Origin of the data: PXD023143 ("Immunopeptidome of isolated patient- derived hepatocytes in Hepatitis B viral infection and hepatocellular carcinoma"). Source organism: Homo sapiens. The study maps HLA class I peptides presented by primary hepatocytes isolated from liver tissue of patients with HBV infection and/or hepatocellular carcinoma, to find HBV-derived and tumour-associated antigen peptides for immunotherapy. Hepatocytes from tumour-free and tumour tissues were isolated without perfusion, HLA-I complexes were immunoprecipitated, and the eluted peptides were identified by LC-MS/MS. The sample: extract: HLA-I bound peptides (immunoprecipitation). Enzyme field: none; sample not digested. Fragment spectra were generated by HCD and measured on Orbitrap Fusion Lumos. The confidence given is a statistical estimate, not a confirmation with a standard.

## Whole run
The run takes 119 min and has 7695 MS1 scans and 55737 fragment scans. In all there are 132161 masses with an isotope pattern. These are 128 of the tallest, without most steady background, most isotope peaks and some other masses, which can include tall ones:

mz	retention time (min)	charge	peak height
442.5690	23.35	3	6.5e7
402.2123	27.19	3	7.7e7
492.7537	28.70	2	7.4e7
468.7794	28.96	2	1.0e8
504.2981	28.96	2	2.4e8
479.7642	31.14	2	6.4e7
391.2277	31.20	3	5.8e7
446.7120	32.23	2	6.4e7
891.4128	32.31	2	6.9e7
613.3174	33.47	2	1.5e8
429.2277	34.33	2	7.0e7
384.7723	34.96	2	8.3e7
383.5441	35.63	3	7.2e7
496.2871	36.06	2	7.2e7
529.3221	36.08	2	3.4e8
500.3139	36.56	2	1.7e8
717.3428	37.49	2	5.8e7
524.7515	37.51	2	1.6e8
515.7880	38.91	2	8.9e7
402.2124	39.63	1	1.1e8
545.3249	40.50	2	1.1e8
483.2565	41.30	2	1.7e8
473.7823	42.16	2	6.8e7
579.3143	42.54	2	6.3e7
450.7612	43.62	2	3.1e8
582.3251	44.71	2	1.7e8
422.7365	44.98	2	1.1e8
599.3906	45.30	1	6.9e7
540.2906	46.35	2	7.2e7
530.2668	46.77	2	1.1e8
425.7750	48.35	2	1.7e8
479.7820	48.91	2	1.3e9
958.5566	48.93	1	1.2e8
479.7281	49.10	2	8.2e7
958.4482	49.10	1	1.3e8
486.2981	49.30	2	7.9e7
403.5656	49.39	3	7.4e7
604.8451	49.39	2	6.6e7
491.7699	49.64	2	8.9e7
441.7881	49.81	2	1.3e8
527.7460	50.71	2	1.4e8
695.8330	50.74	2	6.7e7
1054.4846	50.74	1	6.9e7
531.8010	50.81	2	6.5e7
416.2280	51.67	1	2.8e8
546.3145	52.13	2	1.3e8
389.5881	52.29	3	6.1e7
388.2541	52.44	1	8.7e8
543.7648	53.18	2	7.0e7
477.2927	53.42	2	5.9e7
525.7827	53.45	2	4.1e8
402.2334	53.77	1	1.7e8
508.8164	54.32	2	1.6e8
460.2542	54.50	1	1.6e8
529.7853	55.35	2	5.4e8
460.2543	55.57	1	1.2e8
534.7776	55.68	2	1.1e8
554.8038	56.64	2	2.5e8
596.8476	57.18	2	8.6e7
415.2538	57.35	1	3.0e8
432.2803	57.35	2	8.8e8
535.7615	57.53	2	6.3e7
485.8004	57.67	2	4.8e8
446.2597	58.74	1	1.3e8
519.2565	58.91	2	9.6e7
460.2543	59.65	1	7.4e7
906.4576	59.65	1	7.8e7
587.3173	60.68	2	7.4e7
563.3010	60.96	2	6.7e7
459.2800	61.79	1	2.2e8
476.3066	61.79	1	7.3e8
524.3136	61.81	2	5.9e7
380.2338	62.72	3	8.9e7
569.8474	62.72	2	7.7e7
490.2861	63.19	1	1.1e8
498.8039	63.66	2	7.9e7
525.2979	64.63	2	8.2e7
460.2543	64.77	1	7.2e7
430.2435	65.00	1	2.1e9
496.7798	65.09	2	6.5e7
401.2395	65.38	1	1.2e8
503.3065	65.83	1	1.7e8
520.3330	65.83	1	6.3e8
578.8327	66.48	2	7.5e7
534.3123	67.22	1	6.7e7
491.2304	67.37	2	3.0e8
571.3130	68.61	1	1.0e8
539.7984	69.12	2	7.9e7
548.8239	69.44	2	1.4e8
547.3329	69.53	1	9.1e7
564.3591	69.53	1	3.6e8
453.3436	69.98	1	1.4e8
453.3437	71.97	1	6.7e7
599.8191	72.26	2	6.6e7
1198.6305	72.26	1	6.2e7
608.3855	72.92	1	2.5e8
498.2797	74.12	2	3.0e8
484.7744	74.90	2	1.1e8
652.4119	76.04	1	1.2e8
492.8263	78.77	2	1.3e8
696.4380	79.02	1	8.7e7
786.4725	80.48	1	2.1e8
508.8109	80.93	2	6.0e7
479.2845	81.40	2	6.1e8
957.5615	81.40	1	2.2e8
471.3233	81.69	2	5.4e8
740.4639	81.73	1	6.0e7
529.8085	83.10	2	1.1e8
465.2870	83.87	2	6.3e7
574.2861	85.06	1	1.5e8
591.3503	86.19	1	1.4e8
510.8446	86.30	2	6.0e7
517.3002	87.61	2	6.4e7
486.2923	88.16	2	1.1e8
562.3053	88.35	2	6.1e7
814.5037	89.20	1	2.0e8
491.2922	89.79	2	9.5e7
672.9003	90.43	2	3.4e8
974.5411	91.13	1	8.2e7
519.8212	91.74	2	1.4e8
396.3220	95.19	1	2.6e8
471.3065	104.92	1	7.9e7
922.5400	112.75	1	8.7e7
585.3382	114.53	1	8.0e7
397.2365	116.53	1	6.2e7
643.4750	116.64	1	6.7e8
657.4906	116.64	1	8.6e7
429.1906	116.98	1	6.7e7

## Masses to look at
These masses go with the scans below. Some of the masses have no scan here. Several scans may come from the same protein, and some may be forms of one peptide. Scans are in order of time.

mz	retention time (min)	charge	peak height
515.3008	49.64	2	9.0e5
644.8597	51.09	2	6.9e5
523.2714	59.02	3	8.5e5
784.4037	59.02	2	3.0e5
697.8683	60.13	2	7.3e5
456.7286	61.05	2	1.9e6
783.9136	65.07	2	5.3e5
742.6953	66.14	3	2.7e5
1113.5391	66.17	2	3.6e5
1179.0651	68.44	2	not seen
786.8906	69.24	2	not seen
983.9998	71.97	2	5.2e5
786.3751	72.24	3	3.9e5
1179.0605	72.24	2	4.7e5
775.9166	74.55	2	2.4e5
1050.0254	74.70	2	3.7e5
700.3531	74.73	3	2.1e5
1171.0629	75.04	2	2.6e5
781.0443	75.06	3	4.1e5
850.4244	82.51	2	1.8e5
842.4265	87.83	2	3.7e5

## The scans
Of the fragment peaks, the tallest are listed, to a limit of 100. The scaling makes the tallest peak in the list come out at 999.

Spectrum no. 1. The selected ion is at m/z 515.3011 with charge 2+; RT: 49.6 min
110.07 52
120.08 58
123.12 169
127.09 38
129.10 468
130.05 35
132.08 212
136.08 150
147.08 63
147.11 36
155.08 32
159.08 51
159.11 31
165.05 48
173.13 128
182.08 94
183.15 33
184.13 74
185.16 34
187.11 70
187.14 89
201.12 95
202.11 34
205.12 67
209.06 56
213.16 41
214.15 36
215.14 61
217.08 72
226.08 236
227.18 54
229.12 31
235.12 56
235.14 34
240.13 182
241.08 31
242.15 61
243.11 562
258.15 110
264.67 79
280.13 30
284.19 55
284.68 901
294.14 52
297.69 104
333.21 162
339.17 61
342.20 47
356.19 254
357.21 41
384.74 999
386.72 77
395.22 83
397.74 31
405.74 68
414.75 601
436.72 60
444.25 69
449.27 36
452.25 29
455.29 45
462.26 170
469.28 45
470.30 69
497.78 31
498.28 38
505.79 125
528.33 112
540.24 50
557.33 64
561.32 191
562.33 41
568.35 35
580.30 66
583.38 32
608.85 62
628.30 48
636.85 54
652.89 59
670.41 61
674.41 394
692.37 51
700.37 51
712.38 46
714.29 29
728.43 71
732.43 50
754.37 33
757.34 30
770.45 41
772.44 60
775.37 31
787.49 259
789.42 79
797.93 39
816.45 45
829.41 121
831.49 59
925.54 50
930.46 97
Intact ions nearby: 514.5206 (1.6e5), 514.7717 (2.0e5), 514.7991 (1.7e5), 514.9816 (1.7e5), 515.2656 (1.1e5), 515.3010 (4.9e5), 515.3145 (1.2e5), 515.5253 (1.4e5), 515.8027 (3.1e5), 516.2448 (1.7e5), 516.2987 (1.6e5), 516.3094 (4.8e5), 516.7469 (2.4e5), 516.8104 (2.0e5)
Assignments: 205.12 is y2 +SV, 333.21 is y3 +K, 462.26 is y4 +E, 561.32 is y5 +V, 674.41 is y6 +L, 787.49 is y7 +I, 243.11 is b2 +NQ, 356.19 is b3 +I, 469.28 is b4 +L, 568.35 is b5 +V, 187.11 is y2-H2O, 444.25 is y4-H2O, 449.27 is y8-H2O 2+, 226.08 is b2-NH3, 339.17 is b3-NH3, 452.25 is b4-NH3, 342.20 is int. LVE, 357.21 is int. VEK, 455.29 is int. ILVE, 470.30 is int. LVEK
What it could be:
- NQILVEKSV (0.99)
Source protein: Carbamoyl-phosphate synthase [ammonia], mitochondrial (CPS1, P31327)

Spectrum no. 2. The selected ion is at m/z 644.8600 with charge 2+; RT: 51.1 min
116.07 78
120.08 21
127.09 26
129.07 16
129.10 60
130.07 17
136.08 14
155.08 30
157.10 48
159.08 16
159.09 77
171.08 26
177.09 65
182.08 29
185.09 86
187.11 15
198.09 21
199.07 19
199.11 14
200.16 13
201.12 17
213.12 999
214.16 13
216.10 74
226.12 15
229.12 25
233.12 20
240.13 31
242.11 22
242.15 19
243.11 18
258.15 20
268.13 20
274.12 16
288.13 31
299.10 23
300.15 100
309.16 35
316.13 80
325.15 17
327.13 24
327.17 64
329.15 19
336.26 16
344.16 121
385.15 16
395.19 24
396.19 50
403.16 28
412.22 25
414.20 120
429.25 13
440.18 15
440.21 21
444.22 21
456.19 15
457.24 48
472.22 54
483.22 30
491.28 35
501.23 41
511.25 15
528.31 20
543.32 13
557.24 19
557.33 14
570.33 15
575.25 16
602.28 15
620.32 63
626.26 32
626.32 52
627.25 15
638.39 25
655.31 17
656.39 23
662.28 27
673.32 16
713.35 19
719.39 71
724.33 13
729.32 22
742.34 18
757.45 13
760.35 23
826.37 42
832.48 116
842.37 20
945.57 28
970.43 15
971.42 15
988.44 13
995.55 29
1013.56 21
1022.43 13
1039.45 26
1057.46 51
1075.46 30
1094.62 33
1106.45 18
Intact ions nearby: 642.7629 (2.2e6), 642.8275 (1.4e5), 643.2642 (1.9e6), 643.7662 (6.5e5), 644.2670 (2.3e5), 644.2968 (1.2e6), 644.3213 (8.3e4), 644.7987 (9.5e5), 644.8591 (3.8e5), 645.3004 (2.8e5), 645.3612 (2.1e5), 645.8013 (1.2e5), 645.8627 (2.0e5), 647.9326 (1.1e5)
Assignments: 177.09 is y2 +TG, 491.28 is y5 +KSV, 620.32 is y6 +E, 719.39 is y7 +V, 832.48 is y8 +L, 945.57 is y9 +I, 216.10 is b2 +TN, 344.16 is b3 +Q, 457.24 is b4 +I, 570.33 is b5 +L, 1013.56 is b9, 159.08 is y2-H2O, 258.15 is y3-H2O, 528.31 is y10-H2O 2+, 198.09 is b2-H2O, 199.07 is b2-NH3, 327.13 is b3-NH3, 440.21 is b4-NH3, 995.55 is b9-H2O, 1094.62 is b10-H2O, 429.25 is a4
What it could be:
- TNQILVEKSVTG (0.99)
Source protein: Carbamoyl-phosphate synthase [ammonia], mitochondrial (CPS1, P31327)

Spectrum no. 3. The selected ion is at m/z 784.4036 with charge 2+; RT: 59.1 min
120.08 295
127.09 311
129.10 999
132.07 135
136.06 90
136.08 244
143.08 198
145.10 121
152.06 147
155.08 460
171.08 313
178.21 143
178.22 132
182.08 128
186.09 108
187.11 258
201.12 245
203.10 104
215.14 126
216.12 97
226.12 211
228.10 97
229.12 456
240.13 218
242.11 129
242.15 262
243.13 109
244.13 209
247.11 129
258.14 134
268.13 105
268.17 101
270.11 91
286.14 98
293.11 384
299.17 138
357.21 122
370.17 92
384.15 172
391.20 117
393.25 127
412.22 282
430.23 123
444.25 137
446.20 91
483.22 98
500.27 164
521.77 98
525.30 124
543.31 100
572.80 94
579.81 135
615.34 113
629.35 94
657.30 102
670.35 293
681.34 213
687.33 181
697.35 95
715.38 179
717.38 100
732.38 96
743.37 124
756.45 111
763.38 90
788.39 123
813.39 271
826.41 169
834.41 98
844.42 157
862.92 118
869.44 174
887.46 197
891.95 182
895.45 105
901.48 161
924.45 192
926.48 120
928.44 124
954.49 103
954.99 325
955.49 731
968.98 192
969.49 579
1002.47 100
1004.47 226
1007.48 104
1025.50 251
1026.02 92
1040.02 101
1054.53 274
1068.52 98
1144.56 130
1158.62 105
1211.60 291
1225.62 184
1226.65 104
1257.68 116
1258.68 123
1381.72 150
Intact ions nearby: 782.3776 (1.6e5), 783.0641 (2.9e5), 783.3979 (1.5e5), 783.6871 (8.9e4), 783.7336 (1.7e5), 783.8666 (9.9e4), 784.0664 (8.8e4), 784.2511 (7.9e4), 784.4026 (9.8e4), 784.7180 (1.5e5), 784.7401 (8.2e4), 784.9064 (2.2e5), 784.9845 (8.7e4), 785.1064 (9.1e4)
Assignments: 182.08 is y1 +Y, 681.34 is y5, 924.45 is y7 +GW, 1025.50 is y8 +T, 1211.60 is y10 +SV, 670.35 is y11 2+ +K, 229.12 is b2 +VE, 357.21 is b3 +K, 444.25 is b4 +S, 543.31 is b5 +V, 887.46 is b8 +TGW, 572.80 is b10 2+ +KE, 1257.68 is b11 +I, 629.35 is b11 2+, 293.11 is y2-H2O, 1007.48 is y8-H2O, 525.30 is b5-H2O, 869.44 is b8-H2O, 201.12 is a2, 240.13 is int. VTG-H2O, 258.14 is int. VTG, 500.27 is int. KEIE, 136.08 is imm(Y), 1258.68 is b11 isotope
What it could be:
- VEKSVTGWKEIEY (0.99)
Source protein: Carbamoyl-phosphate synthase [ammonia], mitochondrial (CPS1, P31327)

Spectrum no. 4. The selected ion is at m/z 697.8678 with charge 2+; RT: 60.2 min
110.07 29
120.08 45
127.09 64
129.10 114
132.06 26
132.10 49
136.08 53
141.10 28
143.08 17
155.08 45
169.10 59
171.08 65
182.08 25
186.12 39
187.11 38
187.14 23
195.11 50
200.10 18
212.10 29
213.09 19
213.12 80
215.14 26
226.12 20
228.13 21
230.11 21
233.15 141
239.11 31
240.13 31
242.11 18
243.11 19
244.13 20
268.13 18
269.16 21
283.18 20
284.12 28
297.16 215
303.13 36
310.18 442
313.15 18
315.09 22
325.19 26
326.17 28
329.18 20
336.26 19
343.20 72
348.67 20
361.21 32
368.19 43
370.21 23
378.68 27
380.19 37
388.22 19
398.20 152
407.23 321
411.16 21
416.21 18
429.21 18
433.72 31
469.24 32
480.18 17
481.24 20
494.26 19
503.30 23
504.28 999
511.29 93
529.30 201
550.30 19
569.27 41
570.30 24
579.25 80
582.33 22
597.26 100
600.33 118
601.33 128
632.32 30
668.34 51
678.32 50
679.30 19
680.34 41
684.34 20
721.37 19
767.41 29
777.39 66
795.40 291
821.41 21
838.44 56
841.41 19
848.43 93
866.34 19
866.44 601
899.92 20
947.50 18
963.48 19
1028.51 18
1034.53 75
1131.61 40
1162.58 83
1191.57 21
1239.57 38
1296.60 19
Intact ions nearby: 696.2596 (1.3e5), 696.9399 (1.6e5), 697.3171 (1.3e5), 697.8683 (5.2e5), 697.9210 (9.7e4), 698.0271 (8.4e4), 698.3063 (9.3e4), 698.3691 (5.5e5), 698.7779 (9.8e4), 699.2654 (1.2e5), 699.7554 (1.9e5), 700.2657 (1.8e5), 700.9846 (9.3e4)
Assignments: 132.10 is y1 +L, 233.15 is y2 +T, 361.21 is y3 +Q, 529.30 is y5 +PA, 600.33 is y6 +A, 239.11 is b2 +HT, 411.16 is b4 +GD, 597.26 is b6 +SV, 348.67 is b7 2+ +V, 795.40 is b8 +V, 398.20 is b8 2+, 866.44 is b9 +A, 433.72 is b9 2+, 963.48 is b10 +P, 1034.53 is b11 +A, 1162.58 is b12 +Q, 632.32 is b13 2+ +T, 215.14 is y2-H2O, 343.20 is y3-H2O, 511.29 is y5-H2O, 582.33 is y6-H2O, 480.18 is b5-H2O, 579.25 is b6-H2O, 678.32 is b7-H2O, 777.39 is b8-H2O, 848.43 is b9-H2O, 569.27 is a6, 838.44 is a9, 240.13 is int. APA, 297.16 is int. PAQ, 368.19 is int. APAQ, 110.07 is imm(H)
What it could be:
- HTGDSVVVAPAQTL (0.99)
Source protein: Carbamoyl-phosphate synthase [ammonia], mitochondrial (CPS1, P31327)

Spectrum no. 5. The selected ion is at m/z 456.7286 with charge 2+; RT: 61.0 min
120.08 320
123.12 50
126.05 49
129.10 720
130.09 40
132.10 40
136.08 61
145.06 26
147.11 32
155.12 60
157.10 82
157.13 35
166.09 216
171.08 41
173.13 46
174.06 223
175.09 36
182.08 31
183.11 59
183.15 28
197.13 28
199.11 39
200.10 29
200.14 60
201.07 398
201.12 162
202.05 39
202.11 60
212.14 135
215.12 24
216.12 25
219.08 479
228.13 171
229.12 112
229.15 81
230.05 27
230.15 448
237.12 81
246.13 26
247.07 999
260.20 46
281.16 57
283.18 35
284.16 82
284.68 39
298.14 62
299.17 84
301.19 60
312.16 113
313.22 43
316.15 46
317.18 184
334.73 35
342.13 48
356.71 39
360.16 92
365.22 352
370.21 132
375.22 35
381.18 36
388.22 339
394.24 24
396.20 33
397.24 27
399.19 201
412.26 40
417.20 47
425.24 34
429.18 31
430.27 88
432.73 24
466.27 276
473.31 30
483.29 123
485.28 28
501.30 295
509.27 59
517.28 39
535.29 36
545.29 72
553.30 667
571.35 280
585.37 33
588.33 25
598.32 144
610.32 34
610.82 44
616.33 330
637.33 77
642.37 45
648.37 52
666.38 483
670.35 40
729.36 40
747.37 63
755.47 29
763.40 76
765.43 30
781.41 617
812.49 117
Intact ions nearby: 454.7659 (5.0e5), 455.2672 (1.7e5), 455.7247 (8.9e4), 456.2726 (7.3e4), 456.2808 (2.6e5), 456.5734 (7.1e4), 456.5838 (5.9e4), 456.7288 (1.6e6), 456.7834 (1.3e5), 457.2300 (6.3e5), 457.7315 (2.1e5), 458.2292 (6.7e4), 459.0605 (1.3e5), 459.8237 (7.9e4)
Assignments: 166.09 is y1 +F, 237.12 is y2 +A, 365.22 is y3 +K, 466.27 is y4 +T, 553.30 is y5 +S, 666.38 is y6 +L, 781.41 is y7 +D, 247.07 is b2 +MD, 360.16 is b3 +L, 747.37 is b7, 535.29 is y5-H2O, 648.37 is y6-H2O, 763.40 is y7-H2O, 429.18 is b4-H2O, 729.36 is b7-H2O, 219.08 is a2, 283.18 is int. TKA-H2O, 298.14 is int. DLS-H2O, 299.17 is int. STK-H2O, 301.19 is int. TKA, 316.15 is int. DLS, 317.18 is int. STK, 388.22 is int. STKA, 417.20 is int. DLST, 430.27 is int. LSTK, 120.08 is imm(F)
What it could be:
- MDLSTKAF (0.99)
Source protein: Carbamoyl-phosphate synthase [ammonia], mitochondrial (CPS1, P31327)

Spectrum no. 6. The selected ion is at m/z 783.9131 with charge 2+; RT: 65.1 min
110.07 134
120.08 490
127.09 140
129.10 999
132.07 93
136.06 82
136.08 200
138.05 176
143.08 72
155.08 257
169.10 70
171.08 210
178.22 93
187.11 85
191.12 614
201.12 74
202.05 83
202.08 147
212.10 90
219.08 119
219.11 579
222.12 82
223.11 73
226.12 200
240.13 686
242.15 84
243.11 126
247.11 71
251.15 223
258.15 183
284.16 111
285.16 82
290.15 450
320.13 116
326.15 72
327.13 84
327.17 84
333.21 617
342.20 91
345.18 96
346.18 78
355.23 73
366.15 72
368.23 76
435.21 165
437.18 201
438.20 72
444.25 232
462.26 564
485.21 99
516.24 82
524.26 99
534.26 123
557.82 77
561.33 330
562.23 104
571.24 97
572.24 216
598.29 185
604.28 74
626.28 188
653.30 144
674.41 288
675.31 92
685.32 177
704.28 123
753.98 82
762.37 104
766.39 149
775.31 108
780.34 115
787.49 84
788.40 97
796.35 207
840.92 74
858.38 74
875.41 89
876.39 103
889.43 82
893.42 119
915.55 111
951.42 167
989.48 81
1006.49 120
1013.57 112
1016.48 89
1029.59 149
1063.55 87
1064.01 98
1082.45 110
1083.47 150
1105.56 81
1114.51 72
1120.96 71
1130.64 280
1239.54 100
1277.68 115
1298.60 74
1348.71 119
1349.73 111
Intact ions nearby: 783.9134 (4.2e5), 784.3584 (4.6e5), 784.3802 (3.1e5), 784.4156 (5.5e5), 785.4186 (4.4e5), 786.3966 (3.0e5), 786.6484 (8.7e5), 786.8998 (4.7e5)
Compared with scan 1, this peptide measures about 537.22 Da heavier. The peaks in common include scan 1's y3, y4, y5, y6 and y7. Shifted by that mass: scan 1's b2 to 780.34 (b7 here), b3 to 893.42 (b8 here).
Assignments: 333.21 is y3 +KSV, 462.26 is y4 +E, 561.33 is y5 +V, 674.41 is y6 +L, 787.49 is y7 +I, 915.55 is y8 +Q, 1029.59 is y9 +N, 1130.64 is y10 +T, 1277.68 is y11 +M(ox), 1348.71 is y12 +A, 219.11 is b2 +AF, 290.15 is b3 +A, 437.18 is b4 +M(ox), 780.34 is b7 +TNQ, 893.42 is b8 +I, 187.11 is y2-H2O, 444.25 is y4-H2O, 875.41 is b8-H2O, 876.39 is b8-NH3, 989.48 is b9-NH3, 191.12 is a2, 320.13 is int. AM(ox)T, 327.17 is int. EKS-H2O, 342.20 is int. LVE, 345.18 is int. EKS, 355.23 is int. QIL, 366.15 is int. FAM(ox), 120.08 is imm(F)
What it could be:
- AFAM(ox)TNQILVEKSV (0.99)
Source protein: Carbamoyl-phosphate synthase [ammonia], mitochondrial (CPS1, P31327)

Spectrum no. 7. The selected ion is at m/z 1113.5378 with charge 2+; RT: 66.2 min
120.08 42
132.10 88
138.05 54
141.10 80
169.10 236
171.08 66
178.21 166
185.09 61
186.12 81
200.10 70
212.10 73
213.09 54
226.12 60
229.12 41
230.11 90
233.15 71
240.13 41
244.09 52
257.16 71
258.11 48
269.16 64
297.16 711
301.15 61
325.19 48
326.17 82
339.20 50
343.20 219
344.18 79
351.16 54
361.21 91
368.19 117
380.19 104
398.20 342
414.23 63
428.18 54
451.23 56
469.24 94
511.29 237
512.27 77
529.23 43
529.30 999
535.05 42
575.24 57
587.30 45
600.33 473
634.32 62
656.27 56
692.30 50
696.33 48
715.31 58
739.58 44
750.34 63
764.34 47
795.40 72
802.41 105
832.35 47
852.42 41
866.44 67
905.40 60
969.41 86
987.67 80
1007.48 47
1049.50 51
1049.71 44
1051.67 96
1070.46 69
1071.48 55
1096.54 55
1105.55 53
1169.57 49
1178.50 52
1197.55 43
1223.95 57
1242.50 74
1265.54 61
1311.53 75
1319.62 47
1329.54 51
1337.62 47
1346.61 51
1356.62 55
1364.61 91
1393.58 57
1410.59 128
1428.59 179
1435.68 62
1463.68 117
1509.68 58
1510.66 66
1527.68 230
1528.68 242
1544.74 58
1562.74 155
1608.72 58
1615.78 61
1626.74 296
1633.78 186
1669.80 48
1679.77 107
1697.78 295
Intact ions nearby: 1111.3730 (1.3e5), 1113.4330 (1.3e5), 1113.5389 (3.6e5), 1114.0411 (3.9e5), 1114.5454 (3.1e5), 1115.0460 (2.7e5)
Against scan 4, this peptide measures about 831.34 Da heavier. The peaks in common include that scan's y1, y2, y3, y5 and y6. Shifted by that mass, divided by the ion's charge: that scan's b2 to 1070.46 (b10 here), b4 to 1242.50 (b12 here), b6 to 1428.59 (b14 here), b7 2+ to 764.34 (b15 2+ here), b8 to 1626.74 (b16 here).
Assignments: 132.10 is y1 +L, 233.15 is y2 +T, 361.21 is y3 +Q, 529.30 is y5 +PA, 600.33 is y6 +A, 244.09 is b2 +EN, 529.23 is b5 +VDA, 832.35 is b8 +M(ox)GV, 969.41 is b9 +H, 1070.46 is b10 +T, 1242.50 is b12 +GD, 1329.54 is b13 +S, 1428.59 is b14 +V, 1527.68 is b15 +V, 764.34 is b15 2+, 1626.74 is b16 +V, 1697.78 is b17 +A, 343.20 is y3-H2O, 344.18 is y3-NH3, 414.23 is y4-H2O, 511.29 is y5-H2O, 512.27 is y5-NH3, 1178.50 is b12-CH4SO, 1265.54 is b13-CH4SO, 1311.53 is b13-H2O, 656.27 is b13-H2O 2+, 1364.61 is b14-CH4SO, 1410.59 is b14-H2O, 1463.68 is b15-CH4SO, 1509.68 is b15-H2O, 1510.66 is b15-NH3, 1562.74 is b16-CH4SO, 1608.72 is b16-H2O, 1633.78 is b17-CH4SO, 1679.77 is b17-H2O, 141.10 is int. AP-CO, 169.10 is int. AP, 200.10 is int. AQ, 212.10 is int. QT-H2O, 230.11 is int. QT, 240.13 is int. APA, 297.16 is int. PAQ, 301.15 is int. AQT, 339.20 is int. VAPA, 368.19 is int. APAQ, 398.20 is int. PAQT, 1528.68 is b15 isotope
What it could be:
- ENVDAM(ox)GVHTGDSVVVAPAQTL (0.99)
Source protein: Carbamoyl-phosphate synthase [ammonia], mitochondrial (CPS1, P31327)

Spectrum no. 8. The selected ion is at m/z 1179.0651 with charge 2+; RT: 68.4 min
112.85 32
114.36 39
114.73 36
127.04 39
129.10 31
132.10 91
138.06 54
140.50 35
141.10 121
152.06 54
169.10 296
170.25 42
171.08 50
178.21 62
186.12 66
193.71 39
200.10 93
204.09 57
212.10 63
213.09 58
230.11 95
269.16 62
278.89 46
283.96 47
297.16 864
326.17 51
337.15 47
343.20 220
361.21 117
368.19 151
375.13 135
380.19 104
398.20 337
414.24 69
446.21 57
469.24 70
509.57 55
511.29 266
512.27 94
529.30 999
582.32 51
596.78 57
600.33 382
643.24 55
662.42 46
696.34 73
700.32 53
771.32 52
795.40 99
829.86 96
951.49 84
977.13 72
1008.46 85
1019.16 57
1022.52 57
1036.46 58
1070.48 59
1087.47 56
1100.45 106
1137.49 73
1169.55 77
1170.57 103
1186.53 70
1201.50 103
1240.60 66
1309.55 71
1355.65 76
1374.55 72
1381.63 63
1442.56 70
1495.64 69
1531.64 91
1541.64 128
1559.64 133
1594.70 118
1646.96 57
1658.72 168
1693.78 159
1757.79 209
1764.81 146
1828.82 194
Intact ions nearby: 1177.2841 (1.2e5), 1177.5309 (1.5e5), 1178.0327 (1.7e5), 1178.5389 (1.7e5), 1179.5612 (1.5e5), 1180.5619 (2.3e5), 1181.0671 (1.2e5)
Against scan 7, this peptide measures about 131.05 Da heavier. Shared peaks include that scan's y1, y3, y5 and y6. Moved by the same mass, divided by the ion's charge: that scan's b9 to 1100.45 (b10 here), b10 to 1201.50 (b11 here), b14 to 1559.64 (b15 here), b15 to 1658.72 (b16 here), b15 2+ to 829.86 (b16 2+ here).
Assignments: 132.10 is y1 +L, 361.21 is y3 +QT, 529.30 is y5 +PA, 600.33 is y6 +A, 375.13 is b3 +MEN, 1100.45 is b10, 1201.50 is b11 +T, 1559.64 is b15, 1658.72 is b16 +V, 829.86 is b16 2+, 1757.79 is b17 +V, 1828.82 is b18 +A, 343.20 is y3-H2O, 414.24 is y4-H2O, 511.29 is y5-H2O, 512.27 is y5-NH3, 582.32 is y6-H2O, 643.24 is b6-NH3, 1036.46 is b10-CH4SO, 1309.55 is b13-CH4SO, 1442.56 is b14-H2O, 1495.64 is b15-CH4SO, 1541.64 is b15-H2O, 771.32 is b15-H2O 2+, 1693.78 is b17-CH4SO, 1764.81 is b18-CH4SO, 1531.64 is a15, 141.10 is int. AP-CO, 169.10 is int. AP, 200.10 is int. AQ, 212.10 is int. QT-H2O, 230.11 is int. QT, 297.16 is int. PAQ, 368.19 is int. APAQ, 398.20 is int. PAQT
What it could be:
- MENVDAM(ox)GVHTGDSVVVAPAQTL (0.90)
Source protein: Carbamoyl-phosphate synthase [ammonia], mitochondrial (CPS1, P31327)

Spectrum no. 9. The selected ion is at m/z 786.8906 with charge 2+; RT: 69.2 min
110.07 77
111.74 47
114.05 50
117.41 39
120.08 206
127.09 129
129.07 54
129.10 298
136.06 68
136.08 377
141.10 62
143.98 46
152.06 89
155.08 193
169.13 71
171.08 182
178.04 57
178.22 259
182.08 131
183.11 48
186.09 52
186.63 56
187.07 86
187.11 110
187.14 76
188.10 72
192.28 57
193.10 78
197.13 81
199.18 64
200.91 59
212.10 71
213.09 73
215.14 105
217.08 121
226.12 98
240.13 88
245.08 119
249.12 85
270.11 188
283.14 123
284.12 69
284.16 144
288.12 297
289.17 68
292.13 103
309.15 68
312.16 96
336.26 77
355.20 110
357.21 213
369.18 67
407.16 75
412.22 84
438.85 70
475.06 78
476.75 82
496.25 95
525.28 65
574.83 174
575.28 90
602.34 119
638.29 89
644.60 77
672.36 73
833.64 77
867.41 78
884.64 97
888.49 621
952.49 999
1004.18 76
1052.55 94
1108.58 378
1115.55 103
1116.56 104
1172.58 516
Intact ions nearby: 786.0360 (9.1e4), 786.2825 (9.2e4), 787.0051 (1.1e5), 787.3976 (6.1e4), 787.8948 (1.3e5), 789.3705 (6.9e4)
Assignments: 182.08 is y1 +Y, 496.25 is y4 +RSA, 952.49 is y8, 476.75 is y8 2+, 1115.55 is y9 +Y, 1172.58 is y10 +G, 187.07 is b2 +AD, 288.12 is b3 +T, 888.49 is y8-CH4SO, 1108.58 is y10-CH4SO, 270.11 is b3-H2O, 136.08 is imm(Y), 1116.56 is y9 isotope
What it could be:
- ADTIGYPVM(ox)IRSAY (0.99)
Source protein: Carbamoyl-phosphate synthase [ammonia], mitochondrial (CPS1, P31327)

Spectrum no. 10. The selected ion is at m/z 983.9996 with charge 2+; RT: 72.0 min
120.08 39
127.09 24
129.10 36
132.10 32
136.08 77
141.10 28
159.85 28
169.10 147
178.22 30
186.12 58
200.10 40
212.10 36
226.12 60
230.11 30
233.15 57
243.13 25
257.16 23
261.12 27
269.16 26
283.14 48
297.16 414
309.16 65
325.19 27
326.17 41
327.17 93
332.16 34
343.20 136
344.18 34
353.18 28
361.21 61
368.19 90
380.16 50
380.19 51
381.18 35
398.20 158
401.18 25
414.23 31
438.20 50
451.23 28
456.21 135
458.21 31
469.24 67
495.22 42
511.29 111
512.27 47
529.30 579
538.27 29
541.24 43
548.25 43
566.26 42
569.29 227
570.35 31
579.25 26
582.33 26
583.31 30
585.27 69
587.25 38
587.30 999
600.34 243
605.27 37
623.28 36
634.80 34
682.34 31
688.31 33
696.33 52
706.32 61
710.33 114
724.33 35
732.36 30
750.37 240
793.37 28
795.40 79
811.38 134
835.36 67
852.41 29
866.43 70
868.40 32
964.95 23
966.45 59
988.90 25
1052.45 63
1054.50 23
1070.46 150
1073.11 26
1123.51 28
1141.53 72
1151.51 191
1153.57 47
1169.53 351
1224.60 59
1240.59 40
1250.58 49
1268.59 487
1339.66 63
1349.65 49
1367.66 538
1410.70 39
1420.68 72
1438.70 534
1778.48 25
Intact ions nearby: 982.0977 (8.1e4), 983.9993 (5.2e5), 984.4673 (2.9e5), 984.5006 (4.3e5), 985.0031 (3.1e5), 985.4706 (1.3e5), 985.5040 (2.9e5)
Compared with scan 4, this peptide measures about 572.26 Da heavier. Recurring here: that scan's y1, y2, y3, y5 and y6. Shifted by that mass, divided by the ion's charge: that scan's b2 to 811.38 (b8 here), b6 to 1169.53 (b12 here), b7 2+ to 634.80 (b13 2+ here), b8 to 1367.66 (b14 here), b9 to 1438.70 (b15 here).
Assignments: 132.10 is y1 +L, 233.15 is y2 +T, 361.21 is y3 +Q, 529.30 is y5 +PA, 600.34 is y6 +A, 710.33 is b7, 811.38 is b8 +T, 868.40 is b9 +G, 1070.46 is b11 +DS, 1169.53 is b12 +V, 585.27 is b12 2+, 1268.59 is b13 +V, 634.80 is b13 2+, 1367.66 is b14 +V, 1438.70 is b15 +A, 343.20 is y3-H2O, 344.18 is y3-NH3, 414.23 is y4-H2O, 511.29 is y5-H2O, 512.27 is y5-NH3, 582.33 is y6-H2O, 583.31 is y6-NH3, 793.37 is b8-H2O, 1052.45 is b11-H2O, 1151.51 is b12-H2O, 1250.58 is b13-H2O, 1349.65 is b14-H2O, 1420.68 is b15-H2O, 682.34 is a7, 1141.53 is a12, 1410.70 is a15, 141.10 is int. AP-CO, 169.10 is int. AP, 200.10 is int. AQ, 212.10 is int. QT-H2O, 230.11 is int. QT, 297.16 is int. PAQ, 368.19 is int. APAQ, 398.20 is int. PAQT
What it could be:
- VDAMGVHTGDSVVVAPAQTL (0.99)
Source protein: Carbamoyl-phosphate synthase [ammonia], mitochondrial (CPS1, P31327)

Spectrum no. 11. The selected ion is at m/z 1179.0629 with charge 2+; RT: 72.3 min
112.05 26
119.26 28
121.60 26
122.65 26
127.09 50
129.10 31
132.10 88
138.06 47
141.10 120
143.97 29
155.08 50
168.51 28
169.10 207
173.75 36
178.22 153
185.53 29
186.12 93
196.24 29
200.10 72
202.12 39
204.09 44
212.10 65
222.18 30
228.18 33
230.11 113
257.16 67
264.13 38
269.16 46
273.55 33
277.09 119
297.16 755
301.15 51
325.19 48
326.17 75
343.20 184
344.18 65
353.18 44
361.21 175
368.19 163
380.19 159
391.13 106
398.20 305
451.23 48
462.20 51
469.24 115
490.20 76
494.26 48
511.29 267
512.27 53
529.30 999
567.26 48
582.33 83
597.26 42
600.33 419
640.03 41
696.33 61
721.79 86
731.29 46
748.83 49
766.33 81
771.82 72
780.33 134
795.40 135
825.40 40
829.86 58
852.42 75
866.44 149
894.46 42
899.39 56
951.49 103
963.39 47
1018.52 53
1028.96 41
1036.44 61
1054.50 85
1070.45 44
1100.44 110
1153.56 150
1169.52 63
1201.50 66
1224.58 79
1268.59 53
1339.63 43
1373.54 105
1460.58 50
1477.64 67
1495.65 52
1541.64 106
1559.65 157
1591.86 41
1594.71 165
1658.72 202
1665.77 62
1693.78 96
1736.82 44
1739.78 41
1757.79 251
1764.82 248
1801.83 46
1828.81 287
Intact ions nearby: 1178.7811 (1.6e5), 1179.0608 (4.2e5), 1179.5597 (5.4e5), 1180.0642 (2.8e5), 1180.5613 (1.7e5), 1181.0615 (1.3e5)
Same precursor as scan 8, but 4 min later. A modification may sit on another residue here, which would move the fragments between the two sites. The peaks in common include scan 8's b16, b16 2+, b17, b18, y1, y3, y5 and y6.
Assignments: 132.10 is y1 +L, 361.21 is y3 +QT, 529.30 is y5 +PA, 600.33 is y6 +A, 277.09 is b2 +M(ox)E, 391.13 is b3 +N, 490.20 is b4 +V, 963.39 is b9, 1100.44 is b10 +H, 1201.50 is b11 +T, 1373.54 is b13 +GD, 1460.58 is b14 +S, 1559.65 is b15 +V, 780.33 is b15 2+, 1658.72 is b16 +V, 829.86 is b16 2+, 1757.79 is b17 +V, 1828.81 is b18 +A, 343.20 is y3-H2O, 344.18 is y3-NH3, 511.29 is y5-H2O, 512.27 is y5-NH3, 582.33 is y6-H2O, 899.39 is b9-CH4SO, 1036.44 is b10-CH4SO, 721.79 is b14-H2O 2+, 1495.65 is b15-CH4SO, 1541.64 is b15-H2O, 771.82 is b15-NH3 2+, 1594.71 is b16-CH4SO, 1693.78 is b17-CH4SO, 1739.78 is b17-H2O, 1764.82 is b18-CH4SO, 462.20 is a4, 141.10 is int. AP-CO, 169.10 is int. AP, 200.10 is int. AQ, 202.12 is int. QT-CO, 212.10 is int. QT-H2O, 230.11 is int. QT, 297.16 is int. PAQ, 301.15 is int. AQT, 368.19 is int. APAQ, 398.20 is int. PAQT
What it could be:
- M(ox)ENVDAMGVHTGDSVVVAPAQTL (0.99)
Source protein: Carbamoyl-phosphate synthase [ammonia], mitochondrial (CPS1, P31327)

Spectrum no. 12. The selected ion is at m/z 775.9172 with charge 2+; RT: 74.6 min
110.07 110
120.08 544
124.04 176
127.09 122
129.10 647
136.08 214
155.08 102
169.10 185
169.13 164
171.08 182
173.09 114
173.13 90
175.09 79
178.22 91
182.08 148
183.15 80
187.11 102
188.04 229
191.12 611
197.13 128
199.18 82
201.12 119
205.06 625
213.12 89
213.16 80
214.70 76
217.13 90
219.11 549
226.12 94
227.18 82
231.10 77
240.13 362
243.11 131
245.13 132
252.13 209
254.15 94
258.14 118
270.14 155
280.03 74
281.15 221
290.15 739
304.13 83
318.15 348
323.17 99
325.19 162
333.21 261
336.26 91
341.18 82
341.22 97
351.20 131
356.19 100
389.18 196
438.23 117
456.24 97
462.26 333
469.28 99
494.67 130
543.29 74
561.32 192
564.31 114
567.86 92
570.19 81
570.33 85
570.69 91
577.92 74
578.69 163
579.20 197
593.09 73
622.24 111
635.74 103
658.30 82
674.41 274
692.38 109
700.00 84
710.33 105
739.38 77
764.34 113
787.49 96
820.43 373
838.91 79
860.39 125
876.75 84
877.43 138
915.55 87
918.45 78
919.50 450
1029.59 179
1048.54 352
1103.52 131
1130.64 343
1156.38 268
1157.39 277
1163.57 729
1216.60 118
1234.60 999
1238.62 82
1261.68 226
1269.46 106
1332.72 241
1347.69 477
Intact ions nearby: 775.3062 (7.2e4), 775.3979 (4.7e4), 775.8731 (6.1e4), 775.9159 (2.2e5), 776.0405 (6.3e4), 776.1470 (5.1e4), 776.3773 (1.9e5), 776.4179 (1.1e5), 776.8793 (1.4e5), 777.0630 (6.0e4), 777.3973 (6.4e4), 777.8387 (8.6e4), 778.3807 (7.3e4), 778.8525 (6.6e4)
Compared with scan 6, this peptide measures about 15.99 Da lighter. Shared peaks include scan 6's y3, y4, y5, y6, y7, y8, y9 and y10. Moved by the same mass: that scan's b7 to 764.34, b8 to 877.43, y11 to 1261.68, y12 to 1332.72.
Assignments: 333.21 is y3 +KSV, 462.26 is y4 +E, 561.32 is y5 +V, 674.41 is y6 +L, 787.49 is y7 +I, 915.55 is y8 +Q, 1029.59 is y9 +N, 1130.64 is y10 +T, 1261.68 is y11 +M, 1332.72 is y12 +A, 219.11 is b2 +AF, 290.15 is b3 +A, 764.34 is b7, 877.43 is b8 +I, 187.11 is y2-H2O, 860.39 is b8-NH3, 191.12 is a2, 304.13 is int. AMT, 356.19 is int. NQI, 469.28 is int. NQIL, 120.08 is imm(F)
What it could be:
- AFAMTNQILVEKSV (0.99)
Source protein: Carbamoyl-phosphate synthase [ammonia], mitochondrial (CPS1, P31327)
Likely also present: GM(ox)IADEVQQRFEL (2+), giving 205.06 is b2, 318.15 is b3, 389.18 is b4, 564.31 is y4, 820.43 is y6, 919.50 is y7, 1048.54 is y8, 1163.57 is y9, 1234.60 is y10, 1347.69 is y11

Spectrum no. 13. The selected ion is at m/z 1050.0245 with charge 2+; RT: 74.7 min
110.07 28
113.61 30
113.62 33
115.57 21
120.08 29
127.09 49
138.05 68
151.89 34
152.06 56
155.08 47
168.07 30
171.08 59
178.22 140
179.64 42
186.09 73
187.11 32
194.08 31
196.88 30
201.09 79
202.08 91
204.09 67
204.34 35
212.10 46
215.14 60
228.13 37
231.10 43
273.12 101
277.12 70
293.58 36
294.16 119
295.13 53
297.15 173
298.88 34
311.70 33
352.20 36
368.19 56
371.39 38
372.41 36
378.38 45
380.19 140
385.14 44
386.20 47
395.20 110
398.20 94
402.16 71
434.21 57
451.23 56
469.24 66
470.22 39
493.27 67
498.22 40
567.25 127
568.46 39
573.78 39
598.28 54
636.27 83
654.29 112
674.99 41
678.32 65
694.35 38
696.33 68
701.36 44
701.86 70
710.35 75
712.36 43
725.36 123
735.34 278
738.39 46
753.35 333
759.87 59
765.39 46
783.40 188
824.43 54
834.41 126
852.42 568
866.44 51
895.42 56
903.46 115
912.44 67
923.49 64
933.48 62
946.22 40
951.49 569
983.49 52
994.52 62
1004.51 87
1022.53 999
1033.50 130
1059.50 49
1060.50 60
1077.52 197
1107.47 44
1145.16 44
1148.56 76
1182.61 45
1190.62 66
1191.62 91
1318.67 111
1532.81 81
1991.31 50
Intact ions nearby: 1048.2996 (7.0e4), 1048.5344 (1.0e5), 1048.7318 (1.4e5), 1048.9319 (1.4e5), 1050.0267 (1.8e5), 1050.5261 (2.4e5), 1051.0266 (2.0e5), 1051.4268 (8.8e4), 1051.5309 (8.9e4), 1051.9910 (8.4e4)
Assignments: 295.13 is y2 +EF, 1077.52 is y10, 1148.56 is y11 +A, 294.16 is b3 +GVH, 395.20 is b4 +T, 567.25 is b6 +GD, 654.29 is b7 +S, 753.35 is b8 +V, 852.42 is b9 +V, 951.49 is b10 +V, 1022.53 is b11 +A, 1190.62 is b13 +PA, 1318.67 is b14 +Q, 1532.81 is b16 +TL, 277.12 is y2-H2O, 1060.50 is y10-NH3, 434.21 is b5-H2O, 636.27 is b7-H2O, 735.34 is b8-H2O, 834.41 is b9-H2O, 933.48 is b10-H2O, 1004.51 is b11-H2O, 701.36 is b15-H2O 2+, 725.36 is a8, 824.43 is a9, 923.49 is a10, 186.09 is int. NA, 187.11 is int. SV, 201.09 is int. AE, 202.08 is int. SN, 215.14 is int. TL, 273.12 is int. SNA, 297.15 is int. PAQ, 368.19 is int. APAQ, 386.20 is int. LSNA, 398.20 is int. PAQT, 402.16 is int. SNAE, 110.07 is imm(H), 120.08 is imm(F), 701.86 is b15-H2O 2+ isotope, 1191.62 is b13 isotope
What it could be:
- GVHTGDSVVVAPAQTLSNAEF (0.99)
Source protein: Carbamoyl-phosphate synthase [ammonia], mitochondrial (CPS1, P31327)

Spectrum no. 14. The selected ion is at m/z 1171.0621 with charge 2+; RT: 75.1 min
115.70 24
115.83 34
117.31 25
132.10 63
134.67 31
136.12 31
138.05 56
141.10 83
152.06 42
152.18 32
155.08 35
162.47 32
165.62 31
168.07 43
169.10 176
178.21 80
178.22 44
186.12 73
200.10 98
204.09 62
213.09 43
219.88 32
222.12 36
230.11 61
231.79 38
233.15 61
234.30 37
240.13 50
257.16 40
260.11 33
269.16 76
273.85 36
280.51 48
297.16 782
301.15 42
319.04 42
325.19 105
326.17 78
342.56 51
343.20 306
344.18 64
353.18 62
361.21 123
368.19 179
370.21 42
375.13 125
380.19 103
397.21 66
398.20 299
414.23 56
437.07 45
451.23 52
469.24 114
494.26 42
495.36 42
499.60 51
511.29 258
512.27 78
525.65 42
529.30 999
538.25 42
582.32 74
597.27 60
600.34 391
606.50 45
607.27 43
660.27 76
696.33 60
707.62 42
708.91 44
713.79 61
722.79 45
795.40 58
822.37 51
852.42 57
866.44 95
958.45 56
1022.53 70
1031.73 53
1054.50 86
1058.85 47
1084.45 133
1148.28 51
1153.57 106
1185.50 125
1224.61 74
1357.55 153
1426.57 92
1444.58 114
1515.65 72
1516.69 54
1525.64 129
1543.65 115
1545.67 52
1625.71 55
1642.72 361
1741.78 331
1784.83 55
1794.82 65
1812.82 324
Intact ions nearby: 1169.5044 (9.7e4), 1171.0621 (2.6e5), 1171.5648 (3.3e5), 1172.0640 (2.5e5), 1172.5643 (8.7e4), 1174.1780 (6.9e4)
Compared with scan 11, the neutral mass is about 16.00 Da lighter. Shared peaks include scan 11's y1, y3, y5 and y6. Shifted by that mass: scan 11's b3 to 375.13, b10 to 1084.45, b11 to 1185.50, b13 to 1357.55, b14 to 1444.58.
Assignments: 132.10 is y1 +L, 233.15 is y2 +T, 361.21 is y3 +Q, 529.30 is y5 +PA, 600.34 is y6 +A, 375.13 is b3 +MEN, 660.27 is b6 +VDA, 1084.45 is b10, 1185.50 is b11 +T, 1357.55 is b13 +GD, 1444.58 is b14 +S, 722.79 is b14 2+, 1543.65 is b15 +V, 1642.72 is b16 +V, 1741.78 is b17 +V, 1812.82 is b18 +A, 343.20 is y3-H2O, 344.18 is y3-NH3, 414.23 is y4-H2O, 511.29 is y5-H2O, 512.27 is y5-NH3, 582.32 is y6-H2O, 1426.57 is b14-H2O, 713.79 is b14-H2O 2+, 1525.64 is b15-H2O, 1794.82 is b18-H2O, 1515.65 is a15, 1784.83 is a18, 141.10 is int. AP-CO, 169.10 is int. AP, 200.10 is int. AQ, 230.11 is int. QT, 240.13 is int. APA, 297.16 is int. PAQ, 301.15 is int. AQT, 368.19 is int. APAQ, 398.20 is int. PAQT
What it could be:
- MENVDAMGVHTGDSVVVAPAQTL (0.99)
Source protein: Carbamoyl-phosphate synthase [ammonia], mitochondrial (CPS1, P31327)

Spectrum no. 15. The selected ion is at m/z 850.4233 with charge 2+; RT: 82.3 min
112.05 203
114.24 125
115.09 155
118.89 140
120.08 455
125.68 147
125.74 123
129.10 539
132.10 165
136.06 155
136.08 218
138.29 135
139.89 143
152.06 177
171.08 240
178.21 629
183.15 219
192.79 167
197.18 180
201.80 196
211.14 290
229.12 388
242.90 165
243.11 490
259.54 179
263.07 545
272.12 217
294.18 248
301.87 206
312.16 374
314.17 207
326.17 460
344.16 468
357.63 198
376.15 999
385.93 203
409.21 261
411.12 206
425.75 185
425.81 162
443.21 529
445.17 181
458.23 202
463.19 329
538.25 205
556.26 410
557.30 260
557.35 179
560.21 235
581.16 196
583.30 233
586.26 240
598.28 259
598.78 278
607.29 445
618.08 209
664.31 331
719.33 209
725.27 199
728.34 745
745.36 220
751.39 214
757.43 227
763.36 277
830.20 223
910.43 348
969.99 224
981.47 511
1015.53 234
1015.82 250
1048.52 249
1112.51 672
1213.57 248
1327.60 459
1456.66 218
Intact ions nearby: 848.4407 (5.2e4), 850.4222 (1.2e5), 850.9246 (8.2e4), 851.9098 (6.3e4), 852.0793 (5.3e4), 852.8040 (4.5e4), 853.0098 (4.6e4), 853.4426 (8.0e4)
Assignments: 132.10 is y1 +L, 263.07 is b2 +M(ox)D, 376.15 is b3 +L, 463.19 is b4 +S, 763.36 is b7 +TKA, 910.43 is b8 +F, 981.47 is b9 +A, 1112.51 is b10 +M, 1213.57 is b11 +T, 607.29 is b11 2+, 1327.60 is b12 +N, 664.31 is b12 2+, 728.34 is b13 2+ +Q, 312.16 is b3-CH4SO, 445.17 is b4-H2O, 745.36 is b7-H2O, 1048.52 is b10-CH4SO, 598.28 is b11-H2O 2+, 598.78 is b11-NH3 2+, 719.33 is b13-H2O 2+, 344.16 is int. TNQ, 120.08 is imm(F)
What it could be:
- M(ox)DLSTKAFAMTNQIL (0.99)
Source protein: Carbamoyl-phosphate synthase [ammonia], mitochondrial (CPS1, P31327)

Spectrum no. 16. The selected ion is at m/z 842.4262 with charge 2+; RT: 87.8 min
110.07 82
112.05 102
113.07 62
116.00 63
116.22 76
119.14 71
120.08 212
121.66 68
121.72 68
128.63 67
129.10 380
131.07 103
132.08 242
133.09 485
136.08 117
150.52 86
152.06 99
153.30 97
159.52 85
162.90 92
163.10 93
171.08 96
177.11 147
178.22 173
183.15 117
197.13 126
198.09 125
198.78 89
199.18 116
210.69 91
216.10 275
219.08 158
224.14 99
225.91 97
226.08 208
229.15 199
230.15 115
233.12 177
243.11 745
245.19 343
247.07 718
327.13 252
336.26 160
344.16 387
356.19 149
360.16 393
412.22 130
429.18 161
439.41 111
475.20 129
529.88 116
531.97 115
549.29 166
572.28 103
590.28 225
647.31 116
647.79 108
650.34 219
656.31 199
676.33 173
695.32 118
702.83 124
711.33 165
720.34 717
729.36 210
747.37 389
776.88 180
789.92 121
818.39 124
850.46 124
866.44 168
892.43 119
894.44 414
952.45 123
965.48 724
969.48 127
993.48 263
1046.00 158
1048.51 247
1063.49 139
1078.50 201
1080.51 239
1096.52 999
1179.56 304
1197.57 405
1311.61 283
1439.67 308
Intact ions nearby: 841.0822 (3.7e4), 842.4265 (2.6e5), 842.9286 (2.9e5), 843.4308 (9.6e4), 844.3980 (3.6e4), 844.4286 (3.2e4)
Relative to scan 15, this peptide measures about 15.99 Da lighter. Shifted by that mass: scan 15's b2 to 247.07, b3 to 360.16, b7 to 747.37, b8 to 894.44, b9 to 965.48.
Assignments: 245.19 is y2 +IL, 247.07 is b2 +MD, 360.16 is b3 +L, 676.33 is b6 +STK, 747.37 is b7 +A, 894.44 is b8 +F, 965.48 is b9 +A, 1096.52 is b10 +M, 1197.57 is b11 +T, 1311.61 is b12 +N, 656.31 is b12 2+, 1439.67 is b13 +Q, 720.34 is b13 2+, 776.88 is b14 2+ +I, 429.18 is b4-H2O, 729.36 is b7-H2O, 1078.50 is b10-H2O, 1179.56 is b11-H2O, 590.28 is b11-H2O 2+, 647.31 is b12-H2O 2+, 711.33 is b13-H2O 2+, 219.08 is a2, 866.44 is a8, 198.09 is int. TN-H2O, 216.10 is int. TN, 230.15 is int. TK, 243.11 is int. NQ, 344.16 is int. TNQ, 356.19 is int. NQI, 475.20 is int. MTNQ, 120.08 is imm(F)
What it could be:
- MDLSTKAFAMTNQIL (0.99)
Source protein: Carbamoyl-phosphate synthase [ammonia], mitochondrial (CPS1, P31327)

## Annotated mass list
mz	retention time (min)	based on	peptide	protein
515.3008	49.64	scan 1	NQILVEKSV	CPS1
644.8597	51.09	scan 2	TNQILVEKSVTG	CPS1
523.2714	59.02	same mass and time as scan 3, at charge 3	VEKSVTGWKEIEY	CPS1
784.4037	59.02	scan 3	VEKSVTGWKEIEY	CPS1
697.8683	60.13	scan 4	HTGDSVVVAPAQTL	CPS1
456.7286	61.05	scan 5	MDLSTKAF	CPS1
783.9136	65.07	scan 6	AFAM(ox)TNQILVEKSV	CPS1
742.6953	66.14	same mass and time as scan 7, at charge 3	ENVDAM(ox)GVHTGDSVVVAPAQTL	CPS1
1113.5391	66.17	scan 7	ENVDAM(ox)GVHTGDSVVVAPAQTL	CPS1
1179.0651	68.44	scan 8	MENVDAM(ox)GVHTGDSVVVAPAQTL	CPS1
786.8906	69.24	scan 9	ADTIGYPVM(ox)IRSAY	CPS1
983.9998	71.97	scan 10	VDAMGVHTGDSVVVAPAQTL	CPS1
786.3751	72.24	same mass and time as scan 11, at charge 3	M(ox)ENVDAMGVHTGDSVVVAPAQTL	CPS1
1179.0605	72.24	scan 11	M(ox)ENVDAMGVHTGDSVVVAPAQTL	CPS1
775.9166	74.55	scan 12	AFAMTNQILVEKSV	CPS1
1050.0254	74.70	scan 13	GVHTGDSVVVAPAQTLSNAEF	CPS1
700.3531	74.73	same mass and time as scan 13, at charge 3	GVHTGDSVVVAPAQTLSNAEF	CPS1
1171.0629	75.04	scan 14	MENVDAMGVHTGDSVVVAPAQTL	CPS1
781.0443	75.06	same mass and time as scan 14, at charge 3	MENVDAMGVHTGDSVVVAPAQTL	CPS1
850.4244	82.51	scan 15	M(ox)DLSTKAFAMTNQIL	CPS1
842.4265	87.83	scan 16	MDLSTKAFAMTNQIL	CPS1

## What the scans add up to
- Scans 1, 2, 3, 4, 5, 6, 7, 8, 9, 10, 11, 12, 13, 14, 15 and 16: 12 peptides of Carbamoyl-phosphate synthase [ammonia], mitochondrial (CPS1, P31327). These scans cover residues 577-590, 607-634 and 650-677 of its 1500 residues.